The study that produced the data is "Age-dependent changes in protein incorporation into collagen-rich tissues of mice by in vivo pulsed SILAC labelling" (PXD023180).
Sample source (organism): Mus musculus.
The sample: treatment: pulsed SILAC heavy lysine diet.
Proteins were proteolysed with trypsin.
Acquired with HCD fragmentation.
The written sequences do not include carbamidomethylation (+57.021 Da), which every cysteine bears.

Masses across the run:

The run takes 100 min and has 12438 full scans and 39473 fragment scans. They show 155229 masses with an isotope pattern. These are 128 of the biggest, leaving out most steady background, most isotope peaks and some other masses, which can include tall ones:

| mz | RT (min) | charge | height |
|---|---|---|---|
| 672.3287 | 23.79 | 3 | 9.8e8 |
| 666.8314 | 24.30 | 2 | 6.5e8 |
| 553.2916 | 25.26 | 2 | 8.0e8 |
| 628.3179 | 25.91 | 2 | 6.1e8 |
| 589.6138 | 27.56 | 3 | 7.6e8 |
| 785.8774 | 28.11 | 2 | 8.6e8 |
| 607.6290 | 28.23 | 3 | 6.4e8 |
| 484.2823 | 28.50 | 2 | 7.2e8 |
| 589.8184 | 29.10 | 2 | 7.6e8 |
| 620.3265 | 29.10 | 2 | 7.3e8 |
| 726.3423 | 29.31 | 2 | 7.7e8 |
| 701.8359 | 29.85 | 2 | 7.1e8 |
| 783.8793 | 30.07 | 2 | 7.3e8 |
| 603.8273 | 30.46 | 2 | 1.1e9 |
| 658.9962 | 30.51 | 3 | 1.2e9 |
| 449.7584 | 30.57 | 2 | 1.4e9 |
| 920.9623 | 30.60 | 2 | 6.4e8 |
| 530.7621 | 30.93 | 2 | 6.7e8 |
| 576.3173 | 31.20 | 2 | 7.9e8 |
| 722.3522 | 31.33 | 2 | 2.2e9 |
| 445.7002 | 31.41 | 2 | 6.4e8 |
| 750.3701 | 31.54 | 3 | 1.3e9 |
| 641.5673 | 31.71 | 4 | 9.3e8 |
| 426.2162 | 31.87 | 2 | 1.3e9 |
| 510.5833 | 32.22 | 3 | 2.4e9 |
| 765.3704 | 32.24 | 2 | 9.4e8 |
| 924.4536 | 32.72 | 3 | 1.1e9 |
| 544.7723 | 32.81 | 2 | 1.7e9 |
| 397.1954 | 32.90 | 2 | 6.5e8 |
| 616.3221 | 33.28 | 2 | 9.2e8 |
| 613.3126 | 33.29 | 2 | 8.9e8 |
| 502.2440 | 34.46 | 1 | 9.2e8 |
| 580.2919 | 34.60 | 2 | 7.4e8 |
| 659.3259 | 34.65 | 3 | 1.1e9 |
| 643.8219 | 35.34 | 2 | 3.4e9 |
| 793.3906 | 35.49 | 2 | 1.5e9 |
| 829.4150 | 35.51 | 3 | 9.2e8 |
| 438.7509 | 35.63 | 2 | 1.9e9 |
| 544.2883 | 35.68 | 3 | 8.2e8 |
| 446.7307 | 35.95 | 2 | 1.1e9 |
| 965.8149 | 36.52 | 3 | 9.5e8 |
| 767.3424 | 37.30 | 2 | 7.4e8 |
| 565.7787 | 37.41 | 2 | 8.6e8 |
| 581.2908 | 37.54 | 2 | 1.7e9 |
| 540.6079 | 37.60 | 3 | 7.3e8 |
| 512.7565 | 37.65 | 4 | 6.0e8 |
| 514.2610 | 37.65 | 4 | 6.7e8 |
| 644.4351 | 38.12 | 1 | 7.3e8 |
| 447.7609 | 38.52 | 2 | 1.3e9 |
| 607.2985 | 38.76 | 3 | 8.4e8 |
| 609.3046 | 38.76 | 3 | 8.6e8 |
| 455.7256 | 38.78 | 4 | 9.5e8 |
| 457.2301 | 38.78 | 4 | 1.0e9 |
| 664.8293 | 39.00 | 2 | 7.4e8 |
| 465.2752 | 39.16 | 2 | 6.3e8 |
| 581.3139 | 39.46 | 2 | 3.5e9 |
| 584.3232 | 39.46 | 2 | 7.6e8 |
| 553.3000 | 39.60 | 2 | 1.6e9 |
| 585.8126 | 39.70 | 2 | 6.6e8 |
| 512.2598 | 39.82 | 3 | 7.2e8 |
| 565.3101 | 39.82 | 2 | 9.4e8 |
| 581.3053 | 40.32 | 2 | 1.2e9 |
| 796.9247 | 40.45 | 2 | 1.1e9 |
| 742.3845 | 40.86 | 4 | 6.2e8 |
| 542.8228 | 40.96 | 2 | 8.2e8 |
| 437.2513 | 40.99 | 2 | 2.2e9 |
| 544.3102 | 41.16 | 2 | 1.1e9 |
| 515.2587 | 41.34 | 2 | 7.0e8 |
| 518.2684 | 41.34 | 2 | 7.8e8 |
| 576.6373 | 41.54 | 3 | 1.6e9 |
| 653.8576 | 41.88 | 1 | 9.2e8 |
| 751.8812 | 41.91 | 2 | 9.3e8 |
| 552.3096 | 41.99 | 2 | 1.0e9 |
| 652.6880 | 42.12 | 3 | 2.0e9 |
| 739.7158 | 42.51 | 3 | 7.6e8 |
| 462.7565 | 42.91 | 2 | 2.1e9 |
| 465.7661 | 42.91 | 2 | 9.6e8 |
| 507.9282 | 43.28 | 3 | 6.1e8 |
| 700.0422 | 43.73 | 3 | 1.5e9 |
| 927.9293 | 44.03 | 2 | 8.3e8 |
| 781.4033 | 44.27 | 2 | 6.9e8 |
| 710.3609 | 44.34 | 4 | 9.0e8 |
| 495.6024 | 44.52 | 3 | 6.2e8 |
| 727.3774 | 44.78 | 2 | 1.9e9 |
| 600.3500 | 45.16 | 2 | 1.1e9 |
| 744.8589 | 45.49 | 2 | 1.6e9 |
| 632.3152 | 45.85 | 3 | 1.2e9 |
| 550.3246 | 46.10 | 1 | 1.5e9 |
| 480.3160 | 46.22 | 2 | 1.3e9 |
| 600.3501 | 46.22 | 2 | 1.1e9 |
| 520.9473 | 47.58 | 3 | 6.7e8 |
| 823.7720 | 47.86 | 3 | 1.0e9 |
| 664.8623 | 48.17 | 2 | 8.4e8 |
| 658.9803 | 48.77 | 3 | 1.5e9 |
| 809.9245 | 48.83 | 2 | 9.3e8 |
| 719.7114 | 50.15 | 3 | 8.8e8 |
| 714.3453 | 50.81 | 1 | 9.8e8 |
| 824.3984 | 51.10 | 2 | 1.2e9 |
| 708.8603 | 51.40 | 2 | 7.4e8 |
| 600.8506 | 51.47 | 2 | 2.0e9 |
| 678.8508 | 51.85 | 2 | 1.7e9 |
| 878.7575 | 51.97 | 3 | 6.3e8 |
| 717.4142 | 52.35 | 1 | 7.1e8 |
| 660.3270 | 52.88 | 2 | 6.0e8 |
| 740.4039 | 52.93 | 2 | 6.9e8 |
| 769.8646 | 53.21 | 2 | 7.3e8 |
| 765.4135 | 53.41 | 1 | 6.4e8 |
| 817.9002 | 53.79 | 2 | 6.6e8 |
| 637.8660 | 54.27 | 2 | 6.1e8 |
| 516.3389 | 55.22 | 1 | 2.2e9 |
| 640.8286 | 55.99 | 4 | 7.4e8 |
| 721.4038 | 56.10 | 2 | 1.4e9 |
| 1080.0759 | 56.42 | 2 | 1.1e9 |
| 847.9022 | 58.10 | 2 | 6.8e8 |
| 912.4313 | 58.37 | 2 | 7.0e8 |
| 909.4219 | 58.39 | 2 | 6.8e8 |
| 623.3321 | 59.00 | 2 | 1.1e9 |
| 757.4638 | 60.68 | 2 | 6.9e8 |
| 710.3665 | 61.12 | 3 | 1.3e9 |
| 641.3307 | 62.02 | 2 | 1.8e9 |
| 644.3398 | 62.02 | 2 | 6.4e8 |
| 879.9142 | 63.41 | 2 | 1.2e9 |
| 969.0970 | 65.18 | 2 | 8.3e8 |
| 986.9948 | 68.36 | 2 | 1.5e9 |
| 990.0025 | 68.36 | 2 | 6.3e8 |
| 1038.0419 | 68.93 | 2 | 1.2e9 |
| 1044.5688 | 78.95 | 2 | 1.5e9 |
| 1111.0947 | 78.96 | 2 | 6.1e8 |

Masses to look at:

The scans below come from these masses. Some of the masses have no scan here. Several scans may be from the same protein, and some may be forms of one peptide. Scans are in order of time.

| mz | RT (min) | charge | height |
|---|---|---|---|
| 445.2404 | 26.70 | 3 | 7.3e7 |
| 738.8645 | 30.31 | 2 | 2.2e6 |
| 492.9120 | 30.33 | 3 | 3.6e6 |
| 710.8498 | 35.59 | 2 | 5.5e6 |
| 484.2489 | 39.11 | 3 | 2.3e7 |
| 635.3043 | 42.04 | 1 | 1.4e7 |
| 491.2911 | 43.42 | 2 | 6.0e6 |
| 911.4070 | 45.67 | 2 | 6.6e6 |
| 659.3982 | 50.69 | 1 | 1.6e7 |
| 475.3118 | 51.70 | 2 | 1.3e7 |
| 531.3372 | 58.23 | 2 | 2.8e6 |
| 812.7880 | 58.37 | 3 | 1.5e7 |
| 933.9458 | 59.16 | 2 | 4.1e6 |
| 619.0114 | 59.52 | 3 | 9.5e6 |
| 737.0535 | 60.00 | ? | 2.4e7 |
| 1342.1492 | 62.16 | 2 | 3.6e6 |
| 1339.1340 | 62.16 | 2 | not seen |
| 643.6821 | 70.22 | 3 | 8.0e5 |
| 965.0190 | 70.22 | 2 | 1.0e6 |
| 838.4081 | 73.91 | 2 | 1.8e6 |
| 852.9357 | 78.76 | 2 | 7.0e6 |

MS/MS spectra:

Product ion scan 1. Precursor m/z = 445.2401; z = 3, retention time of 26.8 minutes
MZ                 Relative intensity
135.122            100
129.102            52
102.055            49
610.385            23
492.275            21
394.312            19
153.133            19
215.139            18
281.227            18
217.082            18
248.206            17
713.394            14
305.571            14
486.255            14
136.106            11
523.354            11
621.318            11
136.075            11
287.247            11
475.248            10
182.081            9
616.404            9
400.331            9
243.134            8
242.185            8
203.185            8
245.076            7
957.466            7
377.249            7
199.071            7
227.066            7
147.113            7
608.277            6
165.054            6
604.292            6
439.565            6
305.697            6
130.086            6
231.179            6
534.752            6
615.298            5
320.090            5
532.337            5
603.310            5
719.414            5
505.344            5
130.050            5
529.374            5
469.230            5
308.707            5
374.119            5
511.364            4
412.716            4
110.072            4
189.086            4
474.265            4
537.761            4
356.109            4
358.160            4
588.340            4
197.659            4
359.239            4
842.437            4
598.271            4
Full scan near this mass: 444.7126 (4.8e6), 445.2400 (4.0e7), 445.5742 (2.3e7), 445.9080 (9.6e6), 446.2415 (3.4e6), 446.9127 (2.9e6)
Putative peptide: LK[+6.0201]DEEM[+15.9949]SAAAIK[+6.0201]
How sure: moderate, 75%
Lower-ranked matches: something else, very weak, 25%
Protein: Rho-associated protein kinase 2 (Rock2, P70336), if the peptide is right
Peaks accounted for: 153.13 = y1 | 713.39 = y7 | 842.44 = y8 | 248.21 = b2 | 492.28 = b4 | 621.32 = b5 | 534.75 = b10^2 | 135.12 = y1-H2O | 136.11 = y1-NH3 | 412.72 = y8-H2O^2 | 231.18 = b2-NH3 | 474.27 = b4-H2O | 475.25 = b4-NH3 | 603.31 = b5-H2O | 604.29 = b5-NH3 | 439.57 = prec-NH3^3 | 356.11 = int DEE-H2O | 374.12 = int DEE | 102.06 = immonium E

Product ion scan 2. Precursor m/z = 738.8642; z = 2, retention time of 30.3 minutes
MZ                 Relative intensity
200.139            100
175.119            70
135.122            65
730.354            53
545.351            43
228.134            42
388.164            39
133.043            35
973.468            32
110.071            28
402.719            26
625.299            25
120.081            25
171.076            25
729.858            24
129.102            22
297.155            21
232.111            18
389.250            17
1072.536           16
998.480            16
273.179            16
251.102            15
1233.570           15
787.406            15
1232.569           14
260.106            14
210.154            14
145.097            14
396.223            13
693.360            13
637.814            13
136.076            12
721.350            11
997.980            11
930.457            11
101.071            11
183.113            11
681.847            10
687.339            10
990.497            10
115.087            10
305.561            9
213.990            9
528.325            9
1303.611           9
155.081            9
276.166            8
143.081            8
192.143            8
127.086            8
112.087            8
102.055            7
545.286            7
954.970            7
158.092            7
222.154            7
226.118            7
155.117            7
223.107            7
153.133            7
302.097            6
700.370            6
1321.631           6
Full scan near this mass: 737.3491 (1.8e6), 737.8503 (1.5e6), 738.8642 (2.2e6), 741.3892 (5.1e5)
Putative peptide: NICVGESGDRLTR
How sure: very strong, 99%
Protein: Large ribosomal subunit protein uL5 (Rpl11, Q9CXW4)
Peaks accounted for: 175.12 = y1 | 276.17 = y2 | 389.25 = y3 | 545.35 = y4 | 402.72 = y7^2 | 990.50 = y9 | 545.29 = y10^2 | 625.30 = y11^2 | 681.85 = y12^2 | 228.13 = b2 | 388.16 = b3 | 158.09 = y1-NH3 | 528.33 = y4-NH3 | 700.37 = y6-NH3 | 787.41 = y7-NH3 | 973.47 = y9-NH3 | 1072.54 = y10-NH3 | 1232.57 = y11-NH3 | 200.14 = a2 | 729.86 = prec-H2O^2 | 730.35 = prec-NH3^2 | 232.11 = int CV-CO | 260.11 = int CV | 102.06 = immonium E | 112.09 = immonium R-NH3 | 133.04 = immonium C(cam) | 1233.57 = y11-NH3 isotope

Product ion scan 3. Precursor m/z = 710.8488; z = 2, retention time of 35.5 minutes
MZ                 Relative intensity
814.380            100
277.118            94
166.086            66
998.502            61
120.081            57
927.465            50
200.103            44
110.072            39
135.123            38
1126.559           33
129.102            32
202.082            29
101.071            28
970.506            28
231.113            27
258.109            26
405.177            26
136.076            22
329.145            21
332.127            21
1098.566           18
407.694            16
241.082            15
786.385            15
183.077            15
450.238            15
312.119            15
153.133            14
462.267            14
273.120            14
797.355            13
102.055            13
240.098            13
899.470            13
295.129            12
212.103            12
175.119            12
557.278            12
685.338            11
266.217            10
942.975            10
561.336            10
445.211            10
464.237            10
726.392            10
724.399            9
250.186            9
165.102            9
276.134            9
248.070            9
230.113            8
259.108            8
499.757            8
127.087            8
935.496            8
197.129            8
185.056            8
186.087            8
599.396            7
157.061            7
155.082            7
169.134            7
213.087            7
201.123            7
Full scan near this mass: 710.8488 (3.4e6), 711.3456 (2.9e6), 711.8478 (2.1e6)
Putative peptide: SNAQRQEIAQEF
How sure: very strong, 99%
Protein: Annexin A5 (Anxa5, P48036)
Peaks accounted for: 166.09 = y1 | 295.13 = y2 | 202.08 = b2 | 273.12 = b3 | 557.28 = b5 | 685.34 = b6 | 814.38 = b7 | 407.69 = b7^2 | 927.47 = b8 | 464.24 = b8^2 | 998.50 = b9 | 499.76 = b9^2 | 1126.56 = b10 | 277.12 = y2-H2O | 405.18 = y3-H2O | 185.06 = b2-NH3 | 797.36 = b7-NH3 | 786.39 = a7 | 899.47 = a8 | 970.51 = a9 | 1098.57 = a10 | 186.09 = int NA | 200.10 = int AQ | 230.11 = int QE-CO | 240.10 = int QE-H2O | 258.11 = int QE | 329.15 = int AQE | 101.07 = immonium Q | 102.06 = immonium E | 120.08 = immonium F

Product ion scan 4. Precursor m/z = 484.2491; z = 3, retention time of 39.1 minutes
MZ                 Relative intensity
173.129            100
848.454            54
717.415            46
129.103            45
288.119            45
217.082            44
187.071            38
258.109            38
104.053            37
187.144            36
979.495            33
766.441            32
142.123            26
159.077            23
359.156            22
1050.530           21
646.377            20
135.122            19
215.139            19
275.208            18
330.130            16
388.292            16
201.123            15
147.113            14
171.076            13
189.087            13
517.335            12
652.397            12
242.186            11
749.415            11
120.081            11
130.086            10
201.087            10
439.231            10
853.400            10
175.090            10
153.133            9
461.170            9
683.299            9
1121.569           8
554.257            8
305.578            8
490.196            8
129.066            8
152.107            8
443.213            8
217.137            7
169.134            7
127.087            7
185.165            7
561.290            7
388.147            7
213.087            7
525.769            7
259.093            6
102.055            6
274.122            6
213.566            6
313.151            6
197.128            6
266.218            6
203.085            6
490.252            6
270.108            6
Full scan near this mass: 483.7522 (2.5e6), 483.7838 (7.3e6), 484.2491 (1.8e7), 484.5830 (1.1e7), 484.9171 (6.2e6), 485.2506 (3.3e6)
Putative peptide: KEVDMMKEALEK
How sure: moderate, 75%
Lower-ranked matches: WLNM[+15.9949]KDEELKK at M+1, very weak, 5%; something else, very weak, 20%
Another sequence also explains some of the peaks.
Protein: N(G),N(G)-dimethylarginine dimethylaminohydrolase 1 (Ddah1, Q9CWS0), if the peptide is right
Fragments explained for the first candidate: 147.11 = y1 | 717.42 = y6 | 848.45 = y7 | 979.50 = y8 | 490.25 = y8^2 | 129.10 = y1-H2O | 130.09 = y1-NH3 | 443.21 = int EALE | 102.06 = immonium E | 104.05 = immonium M

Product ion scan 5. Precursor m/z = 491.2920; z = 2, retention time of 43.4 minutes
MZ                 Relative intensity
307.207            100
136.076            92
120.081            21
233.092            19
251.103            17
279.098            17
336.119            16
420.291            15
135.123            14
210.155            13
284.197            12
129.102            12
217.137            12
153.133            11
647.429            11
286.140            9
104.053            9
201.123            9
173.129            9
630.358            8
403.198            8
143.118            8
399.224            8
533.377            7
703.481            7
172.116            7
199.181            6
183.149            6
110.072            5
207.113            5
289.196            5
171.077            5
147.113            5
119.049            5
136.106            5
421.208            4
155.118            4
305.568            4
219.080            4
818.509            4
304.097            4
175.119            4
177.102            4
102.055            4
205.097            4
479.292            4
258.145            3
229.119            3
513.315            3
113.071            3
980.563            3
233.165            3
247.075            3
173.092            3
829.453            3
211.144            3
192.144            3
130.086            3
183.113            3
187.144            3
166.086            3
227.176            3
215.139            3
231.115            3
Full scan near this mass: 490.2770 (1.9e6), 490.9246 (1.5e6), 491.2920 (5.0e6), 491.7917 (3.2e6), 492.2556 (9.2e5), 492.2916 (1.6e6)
Putative peptide: YDGIILPGK[+6.0201]
How sure: very strong, 99%
Protein: Large ribosomal subunit protein uL5 (Rpl11, Q9CXW4)
Peaks accounted for: 153.13 = y1 | 210.16 = y2 | 307.21 = y3 | 420.29 = y4 | 533.38 = y5 | 703.48 = y7 | 818.51 = y8 | 279.10 = b2 | 336.12 = b3 | 829.45 = b8 | 135.12 = y1-H2O | 136.11 = y1-NH3 | 192.14 = y2-H2O | 289.20 = y3-H2O | 251.10 = a2 | 183.15 = int LP-CO | 199.18 = int II-CO | 211.14 = int LP | 227.18 = int II | 284.20 = int GII | 286.14 = int DGI | 399.22 = int DGII | 136.08 = immonium Y

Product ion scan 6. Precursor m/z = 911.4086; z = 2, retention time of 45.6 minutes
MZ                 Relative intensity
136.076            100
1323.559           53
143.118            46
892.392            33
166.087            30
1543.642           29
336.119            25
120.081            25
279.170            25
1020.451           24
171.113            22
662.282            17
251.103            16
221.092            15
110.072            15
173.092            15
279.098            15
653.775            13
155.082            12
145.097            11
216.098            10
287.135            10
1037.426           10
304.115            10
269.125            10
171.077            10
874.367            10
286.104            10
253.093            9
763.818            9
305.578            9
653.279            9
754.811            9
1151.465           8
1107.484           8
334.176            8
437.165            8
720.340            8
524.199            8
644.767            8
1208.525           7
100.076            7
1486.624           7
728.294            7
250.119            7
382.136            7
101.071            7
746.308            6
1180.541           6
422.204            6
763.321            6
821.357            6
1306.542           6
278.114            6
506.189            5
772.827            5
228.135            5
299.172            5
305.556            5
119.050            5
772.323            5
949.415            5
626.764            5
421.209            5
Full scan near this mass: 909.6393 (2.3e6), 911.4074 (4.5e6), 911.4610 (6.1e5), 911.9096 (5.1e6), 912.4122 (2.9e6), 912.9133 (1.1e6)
Putative peptide: ATNYNRGDQSTDYGIF
How sure: very strong, 99%
Protein: Lysozyme C-2 (Lyz2, P08905)
Peaks accounted for: 166.09 = y1 | 279.17 = y2 | 173.09 = b2 | 287.14 = b3 | 720.34 = b6 | 892.39 = b8 | 1020.45 = b9 | 1107.48 = b10 | 1208.53 = b11 | 1323.56 = b12 | 662.28 = b12^2 | 1486.62 = b13 | 1543.64 = b14 | 772.32 = b14^2 | 155.08 = b2-H2O | 269.13 = b3-H2O | 1306.54 = b12-NH3 | 653.28 = b12-H2O^2 | 653.78 = b12-NH3^2 | 763.32 = b14-H2O^2 | 763.82 = b14-NH3^2 | 145.10 = a2 | 1180.54 = a11 | 143.12 = int GI-CO | 171.11 = int GI | 216.10 = int TN | 221.09 = int YG | 250.12 = int NY-CO | 251.10 = int DY-CO | 278.11 = int NY | 279.10 = int DY | 286.10 = int STD-H2O | 304.12 = int STD | 334.18 = int YGI | 336.12 = int DYG | 437.17 = int TDYG | 101.07 = immonium Q | 120.08 = immonium F | 136.08 = immonium Y | 772.83 = b14^2 isotope

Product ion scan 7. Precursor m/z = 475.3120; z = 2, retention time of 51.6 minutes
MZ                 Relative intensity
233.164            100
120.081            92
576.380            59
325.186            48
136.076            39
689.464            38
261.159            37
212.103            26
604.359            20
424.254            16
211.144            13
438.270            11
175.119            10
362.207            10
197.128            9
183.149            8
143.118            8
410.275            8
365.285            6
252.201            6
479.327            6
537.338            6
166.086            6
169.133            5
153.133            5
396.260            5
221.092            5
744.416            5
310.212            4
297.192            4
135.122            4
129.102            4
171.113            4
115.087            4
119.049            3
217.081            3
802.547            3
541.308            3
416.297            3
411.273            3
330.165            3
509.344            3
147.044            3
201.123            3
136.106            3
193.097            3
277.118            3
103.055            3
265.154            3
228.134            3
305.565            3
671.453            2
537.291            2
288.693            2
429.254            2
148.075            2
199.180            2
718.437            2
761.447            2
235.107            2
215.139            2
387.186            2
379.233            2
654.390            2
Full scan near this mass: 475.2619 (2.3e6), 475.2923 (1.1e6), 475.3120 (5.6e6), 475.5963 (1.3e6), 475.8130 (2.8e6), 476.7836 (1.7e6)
Putative peptide: FIIPNIVK[+6.0201]
How sure: very strong, 99%
Protein: L-lactate dehydrogenase A chain (Ldha, P06151)
Peaks accounted for: 153.13 = y1 | 252.20 = y2 | 365.29 = y3 | 479.33 = y4 | 576.38 = y5 | 288.69 = y5^2 | 689.46 = y6 | 802.55 = y7 | 261.16 = b2 | 135.12 = y1-H2O | 136.11 = y1-NH3 | 233.16 = a2 | 183.15 = int IP-CO | 211.14 = int IP | 212.10 = int PN | 228.13 = int NI | 325.19 = int IPN | 424.25 = int PNIV | 438.27 = int IIPN | 120.08 = immonium F

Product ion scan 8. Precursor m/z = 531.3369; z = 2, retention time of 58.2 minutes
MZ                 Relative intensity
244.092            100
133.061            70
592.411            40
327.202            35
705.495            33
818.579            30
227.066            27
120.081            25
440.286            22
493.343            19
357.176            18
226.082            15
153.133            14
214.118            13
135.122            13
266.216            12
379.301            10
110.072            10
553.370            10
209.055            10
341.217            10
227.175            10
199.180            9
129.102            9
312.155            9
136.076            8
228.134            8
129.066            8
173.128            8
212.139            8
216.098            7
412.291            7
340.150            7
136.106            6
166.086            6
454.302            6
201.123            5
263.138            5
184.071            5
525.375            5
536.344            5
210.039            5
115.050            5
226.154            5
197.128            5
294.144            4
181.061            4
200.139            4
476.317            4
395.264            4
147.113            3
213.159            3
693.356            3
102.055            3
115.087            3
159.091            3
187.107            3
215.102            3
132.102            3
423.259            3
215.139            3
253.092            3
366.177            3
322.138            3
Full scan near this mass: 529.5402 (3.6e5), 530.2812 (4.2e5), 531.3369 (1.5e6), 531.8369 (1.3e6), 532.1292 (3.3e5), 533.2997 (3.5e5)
Putative peptide: DQLIVNLLK[+6.0201]
How sure: very strong, 99%
Protein: L-lactate dehydrogenase A chain (Ldha, P06151)
Peaks accounted for: 153.13 = y1 | 266.22 = y2 | 379.30 = y3 | 493.34 = y4 | 592.41 = y5 | 705.50 = y6 | 818.58 = y7 | 244.09 = b2 | 357.18 = b3 | 135.12 = y1-H2O | 136.11 = y1-NH3 | 476.32 = y4-NH3 | 226.08 = b2-H2O | 227.07 = b2-NH3 | 340.15 = b3-NH3 | 216.10 = a2 | 199.18 = int LI-CO | 200.14 = int NL-CO | 213.16 = int IV | 214.12 = int VN | 227.18 = int LI | 228.13 = int NL | 327.20 = int IVN | 341.22 = int NLL | 440.29 = int LIVN | 454.30 = int QLIV

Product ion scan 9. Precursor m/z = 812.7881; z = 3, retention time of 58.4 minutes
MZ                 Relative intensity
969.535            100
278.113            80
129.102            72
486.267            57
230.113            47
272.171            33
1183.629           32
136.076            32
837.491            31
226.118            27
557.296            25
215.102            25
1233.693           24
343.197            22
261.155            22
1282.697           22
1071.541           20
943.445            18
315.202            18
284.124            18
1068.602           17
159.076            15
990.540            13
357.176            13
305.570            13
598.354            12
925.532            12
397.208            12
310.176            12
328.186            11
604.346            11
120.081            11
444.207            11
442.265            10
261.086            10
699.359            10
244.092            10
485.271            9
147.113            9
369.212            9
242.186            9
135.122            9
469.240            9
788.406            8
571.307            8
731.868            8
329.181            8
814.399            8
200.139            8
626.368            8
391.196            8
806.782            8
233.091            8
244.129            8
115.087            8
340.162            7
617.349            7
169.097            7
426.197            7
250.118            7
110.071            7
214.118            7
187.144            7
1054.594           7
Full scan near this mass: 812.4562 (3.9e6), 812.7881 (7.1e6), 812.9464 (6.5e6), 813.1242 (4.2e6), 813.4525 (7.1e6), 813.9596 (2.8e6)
Putative peptide: [+42.0106]-ATLKDQLIVDLLKEEQAPQNK
How sure: strong, 90%
Protein: L-lactate dehydrogenase A chain (Ldha, P06151) (or a close relative)
Peaks accounted for: 147.11 = y1 | 261.16 = y2 | 486.27 = y4 | 557.30 = y5 | 814.40 = y7 | 943.45 = y8 | 1071.54 = y9 | 215.10 = b2 | 328.19 = b3 | 571.31 = b5 | 699.36 = b6 | 925.53 = b8 | 129.10 = y1-H2O | 244.13 = y2-NH3 | 469.24 = y4-NH3 | 310.18 = b3-H2O | 806.78 = prec-H2O^3 | 340.16 = int PQN | 357.18 = int DQL | 426.20 = int EQAP | 485.27 = int LKDQ
Likely interfering peptide: TGAIVDVPVGEELLGR [z=2] - 159.08 = b2 | 230.11 = b3 | 343.20 = b4 | 442.27 = b5 | 969.54 = y9 | 1068.60 = y10 | 1183.63 = y11 | 1282.70 = y12

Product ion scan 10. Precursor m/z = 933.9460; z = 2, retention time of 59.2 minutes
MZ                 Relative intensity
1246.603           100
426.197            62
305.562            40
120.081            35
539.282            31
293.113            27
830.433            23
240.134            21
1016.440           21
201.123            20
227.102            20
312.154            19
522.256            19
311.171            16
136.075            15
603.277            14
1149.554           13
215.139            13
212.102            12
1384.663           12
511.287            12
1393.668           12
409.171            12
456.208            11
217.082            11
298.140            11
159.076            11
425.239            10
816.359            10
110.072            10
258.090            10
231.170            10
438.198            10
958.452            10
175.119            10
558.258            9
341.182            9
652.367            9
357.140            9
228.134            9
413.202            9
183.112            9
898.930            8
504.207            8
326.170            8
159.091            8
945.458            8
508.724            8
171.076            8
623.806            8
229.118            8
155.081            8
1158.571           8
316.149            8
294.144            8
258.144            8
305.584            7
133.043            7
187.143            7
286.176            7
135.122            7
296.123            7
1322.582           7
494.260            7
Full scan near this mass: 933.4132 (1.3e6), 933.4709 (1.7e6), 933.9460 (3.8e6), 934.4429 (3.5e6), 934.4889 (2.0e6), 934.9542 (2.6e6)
Putative peptide: GTVTDFPGFDGRADAEVL
How sure: strong, 90%
Protein: Annexin A5 (Anxa5, P48036)
Peaks accounted for: 231.17 = y2 | 830.43 = y8 | 945.46 = y9 | 1149.55 = y11 | 1246.60 = y12 | 623.81 = y12^2 | 1393.67 = y13 | 159.08 = b2 | 258.14 = b3 | 240.13 = b3-H2O | 341.18 = b4-H2O | 456.21 = b5-H2O | 603.28 = b6-H2O | 298.14 = int VTD-H2O | 316.15 = int VTD | 120.08 = immonium F

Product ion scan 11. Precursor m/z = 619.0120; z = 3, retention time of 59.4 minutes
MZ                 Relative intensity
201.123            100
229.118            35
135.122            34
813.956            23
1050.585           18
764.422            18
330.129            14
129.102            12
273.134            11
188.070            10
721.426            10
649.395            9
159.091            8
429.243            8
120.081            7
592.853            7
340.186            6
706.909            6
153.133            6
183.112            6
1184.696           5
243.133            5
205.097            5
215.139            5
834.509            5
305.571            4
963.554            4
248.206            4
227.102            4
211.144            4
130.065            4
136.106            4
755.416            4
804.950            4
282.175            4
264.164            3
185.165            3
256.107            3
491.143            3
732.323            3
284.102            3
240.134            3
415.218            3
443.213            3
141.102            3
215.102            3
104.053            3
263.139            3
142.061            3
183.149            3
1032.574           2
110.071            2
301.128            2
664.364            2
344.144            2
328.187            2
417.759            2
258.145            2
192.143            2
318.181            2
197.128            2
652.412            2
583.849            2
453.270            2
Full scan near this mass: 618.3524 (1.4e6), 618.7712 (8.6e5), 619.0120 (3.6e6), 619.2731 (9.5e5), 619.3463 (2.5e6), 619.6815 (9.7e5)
Putative peptide: DLVDDLK[+6.0201]SELTGK[+6.0201]FEK[+6.0201]
How sure: very strong, 99%
Protein: Annexin A5 (Anxa5, P48036)
Peaks accounted for: 153.13 = y1 | 282.18 = y2 | 429.24 = y3 | 721.43 = y6 | 834.51 = y7 | 417.76 = y7^2 | 963.55 = y8 | 1050.59 = y9 | 1184.70 = y10 | 592.85 = y10^2 | 649.40 = y11^2 | 706.91 = y12^2 | 764.42 = y13^2 | 813.96 = y14^2 | 229.12 = b2 | 328.19 = b3 | 443.21 = b4 | 135.12 = y1-H2O | 136.11 = y1-NH3 | 264.16 = y2-H2O | 1032.57 = y9-H2O | 583.85 = y10-H2O^2 | 755.42 = y13-H2O^2 | 804.95 = y14-H2O^2 | 201.12 = a2 | 415.22 = a4 | 192.14 = int GK[+6.0201] | 197.13 = int LT-H2O | 215.10 = int VD | 215.14 = int LT | 243.13 = int EL | 248.21 = int LK[+6.0201] | 330.13 = int VDD | 344.14 = int DDL | 120.08 = immonium F

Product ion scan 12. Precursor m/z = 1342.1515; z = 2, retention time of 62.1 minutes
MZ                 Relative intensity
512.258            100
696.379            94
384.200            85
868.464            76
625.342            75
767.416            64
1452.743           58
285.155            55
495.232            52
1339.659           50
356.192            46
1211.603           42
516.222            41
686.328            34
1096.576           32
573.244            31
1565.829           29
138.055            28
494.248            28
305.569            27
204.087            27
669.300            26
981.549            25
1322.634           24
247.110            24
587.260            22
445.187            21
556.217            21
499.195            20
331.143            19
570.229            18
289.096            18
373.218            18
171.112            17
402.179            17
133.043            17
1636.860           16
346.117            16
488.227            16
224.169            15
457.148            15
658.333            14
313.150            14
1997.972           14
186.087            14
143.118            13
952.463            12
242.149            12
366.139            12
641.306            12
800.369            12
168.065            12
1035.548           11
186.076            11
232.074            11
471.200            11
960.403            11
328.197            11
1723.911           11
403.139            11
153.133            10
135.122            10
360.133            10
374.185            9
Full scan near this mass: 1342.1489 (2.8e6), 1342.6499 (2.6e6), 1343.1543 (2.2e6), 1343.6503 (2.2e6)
Putative peptide: AVNACGINCSALLQDDITAAIQCAK[+6.0201]
How sure: very strong, 99%
Protein: Lysozyme C-2 (Lyz2, P08905)
Peaks accounted for: 153.13 = y1 | 224.17 = y2 | 384.20 = y3 | 512.26 = y4 | 625.34 = y5 | 696.38 = y6 | 767.42 = y7 | 868.46 = y8 | 981.55 = y9 | 1096.58 = y10 | 1211.60 = y11 | 1339.66 = y12 | 1452.74 = y13 | 1565.83 = y14 | 1636.86 = y15 | 1997.97 = y18 | 171.11 = b2 | 285.16 = b3 | 356.19 = b4 | 516.22 = b5 | 573.24 = b6 | 686.33 = b7 | 800.37 = b8 | 960.40 = b9 | 135.12 = y1-H2O | 494.25 = y4-H2O | 495.23 = y4-NH3 | 1322.63 = y12-NH3 | 499.20 = b5-NH3 | 556.22 = b6-NH3 | 669.30 = b7-NH3 | 143.12 = a2 | 328.20 = a4 | 488.23 = a5 | 658.33 = a7 | 186.09 = int NA | 232.07 = int AC | 242.15 = int LQ | 289.10 = int QC | 331.14 = int CGI | 346.12 = int NAC | 360.13 = int QCA | 402.18 = int IQC | 403.14 = int NACG | 445.19 = int VNAC | 133.04 = immonium C(cam)

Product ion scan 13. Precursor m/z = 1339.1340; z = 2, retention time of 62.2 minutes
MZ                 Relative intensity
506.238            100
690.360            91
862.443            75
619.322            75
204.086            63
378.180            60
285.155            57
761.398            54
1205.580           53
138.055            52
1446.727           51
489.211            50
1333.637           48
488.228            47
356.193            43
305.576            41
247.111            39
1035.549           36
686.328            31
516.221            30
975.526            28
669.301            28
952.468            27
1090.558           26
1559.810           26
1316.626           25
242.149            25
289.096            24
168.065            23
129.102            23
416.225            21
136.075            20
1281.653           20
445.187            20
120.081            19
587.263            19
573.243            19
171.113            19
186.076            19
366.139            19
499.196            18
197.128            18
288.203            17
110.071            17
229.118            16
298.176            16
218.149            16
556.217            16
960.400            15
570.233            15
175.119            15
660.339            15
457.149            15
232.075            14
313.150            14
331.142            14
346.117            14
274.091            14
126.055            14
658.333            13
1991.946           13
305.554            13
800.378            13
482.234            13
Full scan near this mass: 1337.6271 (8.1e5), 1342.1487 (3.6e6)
Relative to scan 12, this peptide measures about 6.03 Da lighter. Recurring here: scan 12's b2, b3, b4, b5, b6, b7, b8 and b9. Shifted by that mass: that scan's y5 to 619.32, y6 to 690.36, y7 to 761.40, y8 to 862.44, y9 to 975.53.
Putative peptide: AVNACGINCSALLQDDITAAIQCAK
How sure: very strong, 99%
Protein: Lysozyme C-2 (Lyz2, P08905)
Peaks accounted for: 218.15 = y2 | 378.18 = y3 | 506.24 = y4 | 619.32 = y5 | 690.36 = y6 | 761.40 = y7 | 862.44 = y8 | 975.53 = y9 | 1090.56 = y10 | 1205.58 = y11 | 1333.64 = y12 | 1446.73 = y13 | 1559.81 = y14 | 1991.95 = y18 | 171.11 = b2 | 285.16 = b3 | 356.19 = b4 | 516.22 = b5 | 573.24 = b6 | 686.33 = b7 | 800.38 = b8 | 960.40 = b9 | 129.10 = y1-H2O | 488.23 = y4-H2O | 489.21 = y4-NH3 | 499.20 = b5-NH3 | 556.22 = b6-NH3 | 669.30 = b7-NH3 | 658.33 = a7 | 229.12 = int DI | 232.08 = int AC | 242.15 = int LQ | 289.10 = int QC | 331.14 = int CGI | 346.12 = int NAC | 445.19 = int VNAC

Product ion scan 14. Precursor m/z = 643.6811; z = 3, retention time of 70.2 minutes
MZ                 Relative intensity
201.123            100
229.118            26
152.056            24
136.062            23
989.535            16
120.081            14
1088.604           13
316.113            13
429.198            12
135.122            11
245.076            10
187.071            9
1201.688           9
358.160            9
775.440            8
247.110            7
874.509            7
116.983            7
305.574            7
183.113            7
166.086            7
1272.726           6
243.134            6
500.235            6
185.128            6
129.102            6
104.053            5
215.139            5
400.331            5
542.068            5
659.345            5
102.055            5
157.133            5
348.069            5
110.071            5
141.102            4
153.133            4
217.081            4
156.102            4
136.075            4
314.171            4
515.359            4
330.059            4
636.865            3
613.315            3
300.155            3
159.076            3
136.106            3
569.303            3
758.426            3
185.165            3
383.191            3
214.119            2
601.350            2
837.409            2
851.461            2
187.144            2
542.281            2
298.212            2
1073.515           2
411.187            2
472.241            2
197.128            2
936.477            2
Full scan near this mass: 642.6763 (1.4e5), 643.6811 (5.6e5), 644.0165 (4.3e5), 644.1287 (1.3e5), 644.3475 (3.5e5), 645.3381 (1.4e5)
Putative peptide: DLADELALVDVMEDK[+6.0201]LK[+6.0201]
How sure: very strong, 98%
Protein: L-lactate dehydrogenase A chain (Ldha, P06151)
Peaks accounted for: 153.13 = y1 | 400.33 = y3 | 515.36 = y4 | 775.44 = y6 | 874.51 = y7 | 989.54 = y8 | 1088.60 = y9 | 1201.69 = y10 | 601.35 = y10^2 | 1272.73 = y11 | 636.87 = y11^2 | 229.12 = b2 | 300.16 = b3 | 135.12 = y1-H2O | 136.11 = y1-NH3 | 201.12 = a2 | 157.13 = int LA-CO | 159.08 = int AD-CO | 185.13 = int LA | 187.07 = int AD | 215.14 = int EL-CO | 217.08 = int DE-CO | 243.13 = int EL | 245.08 = int DE | 298.21 = int LAL | 314.17 = int ELA | 316.11 = int ADE | 358.16 = int DEL | 429.20 = int LADE | 102.06 = immonium E | 104.05 = immonium M

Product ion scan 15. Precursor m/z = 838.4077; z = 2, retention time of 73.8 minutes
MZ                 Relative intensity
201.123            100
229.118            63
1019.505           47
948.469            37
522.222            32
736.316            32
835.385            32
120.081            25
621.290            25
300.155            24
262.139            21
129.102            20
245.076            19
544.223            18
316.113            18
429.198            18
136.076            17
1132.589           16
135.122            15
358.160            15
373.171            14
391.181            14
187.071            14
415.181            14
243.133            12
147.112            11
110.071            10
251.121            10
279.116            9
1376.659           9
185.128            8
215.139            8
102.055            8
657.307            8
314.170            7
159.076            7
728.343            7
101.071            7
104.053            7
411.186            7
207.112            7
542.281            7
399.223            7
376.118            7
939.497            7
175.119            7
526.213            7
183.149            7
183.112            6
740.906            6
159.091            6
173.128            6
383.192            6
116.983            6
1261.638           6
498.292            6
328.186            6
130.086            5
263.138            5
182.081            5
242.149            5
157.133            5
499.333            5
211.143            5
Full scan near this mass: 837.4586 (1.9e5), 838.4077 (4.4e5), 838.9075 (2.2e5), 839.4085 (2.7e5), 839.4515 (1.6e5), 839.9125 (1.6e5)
Compared with scan 14, this peptide measures about 253.22 Da lighter. The peaks in common include that scan's b2 and b3. Shifted by that mass: that scan's y3 to 147.11 (y1 here), y4 to 262.14 (y2 here), y6 to 522.22 (y4 here), y7 to 621.29 (y5 here), y8 to 736.32 (y6 here).
Putative peptide: DLADELALVDVMEDK
How sure: very strong, 99%
Protein: L-lactate dehydrogenase A chain (Ldha, P06151)
Peaks accounted for: 147.11 = y1 | 262.14 = y2 | 391.18 = y3 | 522.22 = y4 | 621.29 = y5 | 736.32 = y6 | 835.39 = y7 | 948.47 = y8 | 1019.51 = y9 | 1132.59 = y10 | 1261.64 = y11 | 1376.66 = y12 | 229.12 = b2 | 300.16 = b3 | 415.18 = b4 | 544.22 = b5 | 657.31 = b6 | 728.34 = b7 | 129.10 = y1-H2O | 130.09 = y1-NH3 | 373.17 = y3-H2O | 526.21 = b5-H2O | 201.12 = a2 | 157.13 = int LA-CO | 159.08 = int AD-CO | 185.13 = int LA | 187.07 = int AD | 215.14 = int EL-CO | 243.13 = int EL | 245.08 = int DE | 314.17 = int ELA | 316.11 = int ADE | 328.19 = int LVD | 358.16 = int DEL | 376.12 = int MED | 399.22 = int ALVD | 429.20 = int LADE | 102.06 = immonium E | 104.05 = immonium M

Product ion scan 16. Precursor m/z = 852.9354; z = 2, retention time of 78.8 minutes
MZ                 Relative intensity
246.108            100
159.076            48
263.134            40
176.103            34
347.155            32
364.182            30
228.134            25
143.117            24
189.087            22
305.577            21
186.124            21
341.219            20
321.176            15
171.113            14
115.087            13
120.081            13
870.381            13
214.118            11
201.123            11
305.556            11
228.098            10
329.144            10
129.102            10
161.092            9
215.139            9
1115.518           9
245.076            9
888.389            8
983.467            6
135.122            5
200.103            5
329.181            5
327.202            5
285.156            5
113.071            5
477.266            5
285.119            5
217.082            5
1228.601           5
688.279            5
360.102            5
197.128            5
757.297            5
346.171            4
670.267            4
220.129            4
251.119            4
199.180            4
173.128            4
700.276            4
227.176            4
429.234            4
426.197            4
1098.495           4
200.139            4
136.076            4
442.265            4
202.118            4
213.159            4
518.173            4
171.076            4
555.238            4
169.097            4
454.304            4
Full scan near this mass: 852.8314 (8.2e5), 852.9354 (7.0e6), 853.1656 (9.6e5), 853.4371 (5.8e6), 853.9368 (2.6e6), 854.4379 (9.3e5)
Putative peptide: GLGTDEDSILNLLTSR[+0.9840]
How sure: strong, 90%
Protein: Annexin A5 (Anxa5, P48036)
Peaks accounted for: 176.10 = y1 | 263.13 = y2 | 364.18 = y3 | 477.27 = y4 | 171.11 = b2 | 228.13 = b3 | 329.18 = b4 | 688.28 = b7 | 888.39 = b9 | 1115.52 = b11 | 1228.60 = b12 | 159.08 = y1-NH3 | 246.11 = y2-NH3 | 346.17 = y3-H2O | 347.16 = y3-NH3 | 426.20 = b5-H2O | 555.24 = b6-H2O | 670.27 = b7-H2O | 757.30 = b8-H2O | 870.38 = b9-H2O | 983.47 = b10-H2O | 1098.50 = b11-NH3 | 143.12 = a2 | 200.14 = a3 | 161.09 = int TS-CO | 171.08 = int TS-H2O | 173.13 = int SI-CO | 189.09 = int TS | 197.13 = int LT-H2O | 199.18 = int IL-CO | 201.12 = int SI | 215.14 = int LT | 217.08 = int TD | 227.18 = int IL | 245.08 = int DE | 341.22 = int ILN | 360.10 = int DED | 429.23 = int DSIL | 442.27 = int NLLT | 454.30 = int ILNL

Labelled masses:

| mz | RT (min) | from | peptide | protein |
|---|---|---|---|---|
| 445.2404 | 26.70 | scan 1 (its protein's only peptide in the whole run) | LK[+6.0201]DEEM[+15.9949]SAAAIK[+6.0201] (uncertain) | Rock2, if the peptide is right (rests on one peptide) |
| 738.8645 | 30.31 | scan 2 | NICVGESGDRLTR | Rpl11 |
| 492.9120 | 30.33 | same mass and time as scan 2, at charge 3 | NICVGESGDRLTR | Rpl11 |
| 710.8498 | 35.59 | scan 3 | SNAQRQEIAQEF | Anxa5 |
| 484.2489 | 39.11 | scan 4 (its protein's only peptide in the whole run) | KEVDMMKEALEK (uncertain) | Ddah1, if the peptide is right (rests on one peptide) |
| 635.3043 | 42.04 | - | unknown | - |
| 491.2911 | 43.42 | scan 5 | YDGIILPGK[+6.0201] | Rpl11 |
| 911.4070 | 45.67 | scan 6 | ATNYNRGDQSTDYGIF | Lyz2 |
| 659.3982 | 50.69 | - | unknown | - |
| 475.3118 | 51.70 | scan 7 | FIIPNIVK[+6.0201] | Ldha |
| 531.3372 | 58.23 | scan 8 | DQLIVNLLK[+6.0201] | Ldha |
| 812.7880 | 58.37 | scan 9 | [+42.0106]-ATLKDQLIVDLLKEEQAPQNK | Ldha (or a close relative) |
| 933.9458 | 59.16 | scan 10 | GTVTDFPGFDGRADAEVL | Anxa5 |
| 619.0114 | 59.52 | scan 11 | DLVDDLK[+6.0201]SELTGK[+6.0201]FEK[+6.0201] | Anxa5 |
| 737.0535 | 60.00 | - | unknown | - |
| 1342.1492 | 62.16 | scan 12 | AVNACGINCSALLQDDITAAIQCAK[+6.0201] | Lyz2 |
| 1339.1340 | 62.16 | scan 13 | AVNACGINCSALLQDDITAAIQCAK | Lyz2 |
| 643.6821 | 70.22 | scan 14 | DLADELALVDVMEDK[+6.0201]LK[+6.0201] | Ldha |
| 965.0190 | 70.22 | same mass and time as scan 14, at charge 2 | DLADELALVDVMEDK[+6.0201]LK[+6.0201] | Ldha |
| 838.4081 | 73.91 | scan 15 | DLADELALVDVMEDK | Ldha |
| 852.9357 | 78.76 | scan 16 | GLGTDEDSILNLLTSR[+0.9840] | Anxa5 |

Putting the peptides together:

- Scans 2 and 5: 2 peptides of Large ribosomal subunit protein uL5 (Rpl11, Q9CXW4). These scans cover residues 23-35 and 170-178 of its 178 residues.
- Scans 3, 10, 11 and 16: 4 peptides of Annexin A5 (Anxa5, P48036). These scans cover residues 5-22, 28-55 and 62-77 of its 319 residues.
- Scans 6, 12 and 13: 2 peptides of Lysozyme C-2 (Lyz2, P08905). These scans cover residues 60-75 and 91-115 of its 148 residues.
- Scans 7, 8, 9, 14 and 15: 5 peptides of L-lactate dehydrogenase A chain (Ldha, P06151). These scans cover residues 2-22, 43-59 and 119-126 of its 332 residues. 1 of the peptides could also come from a close relative.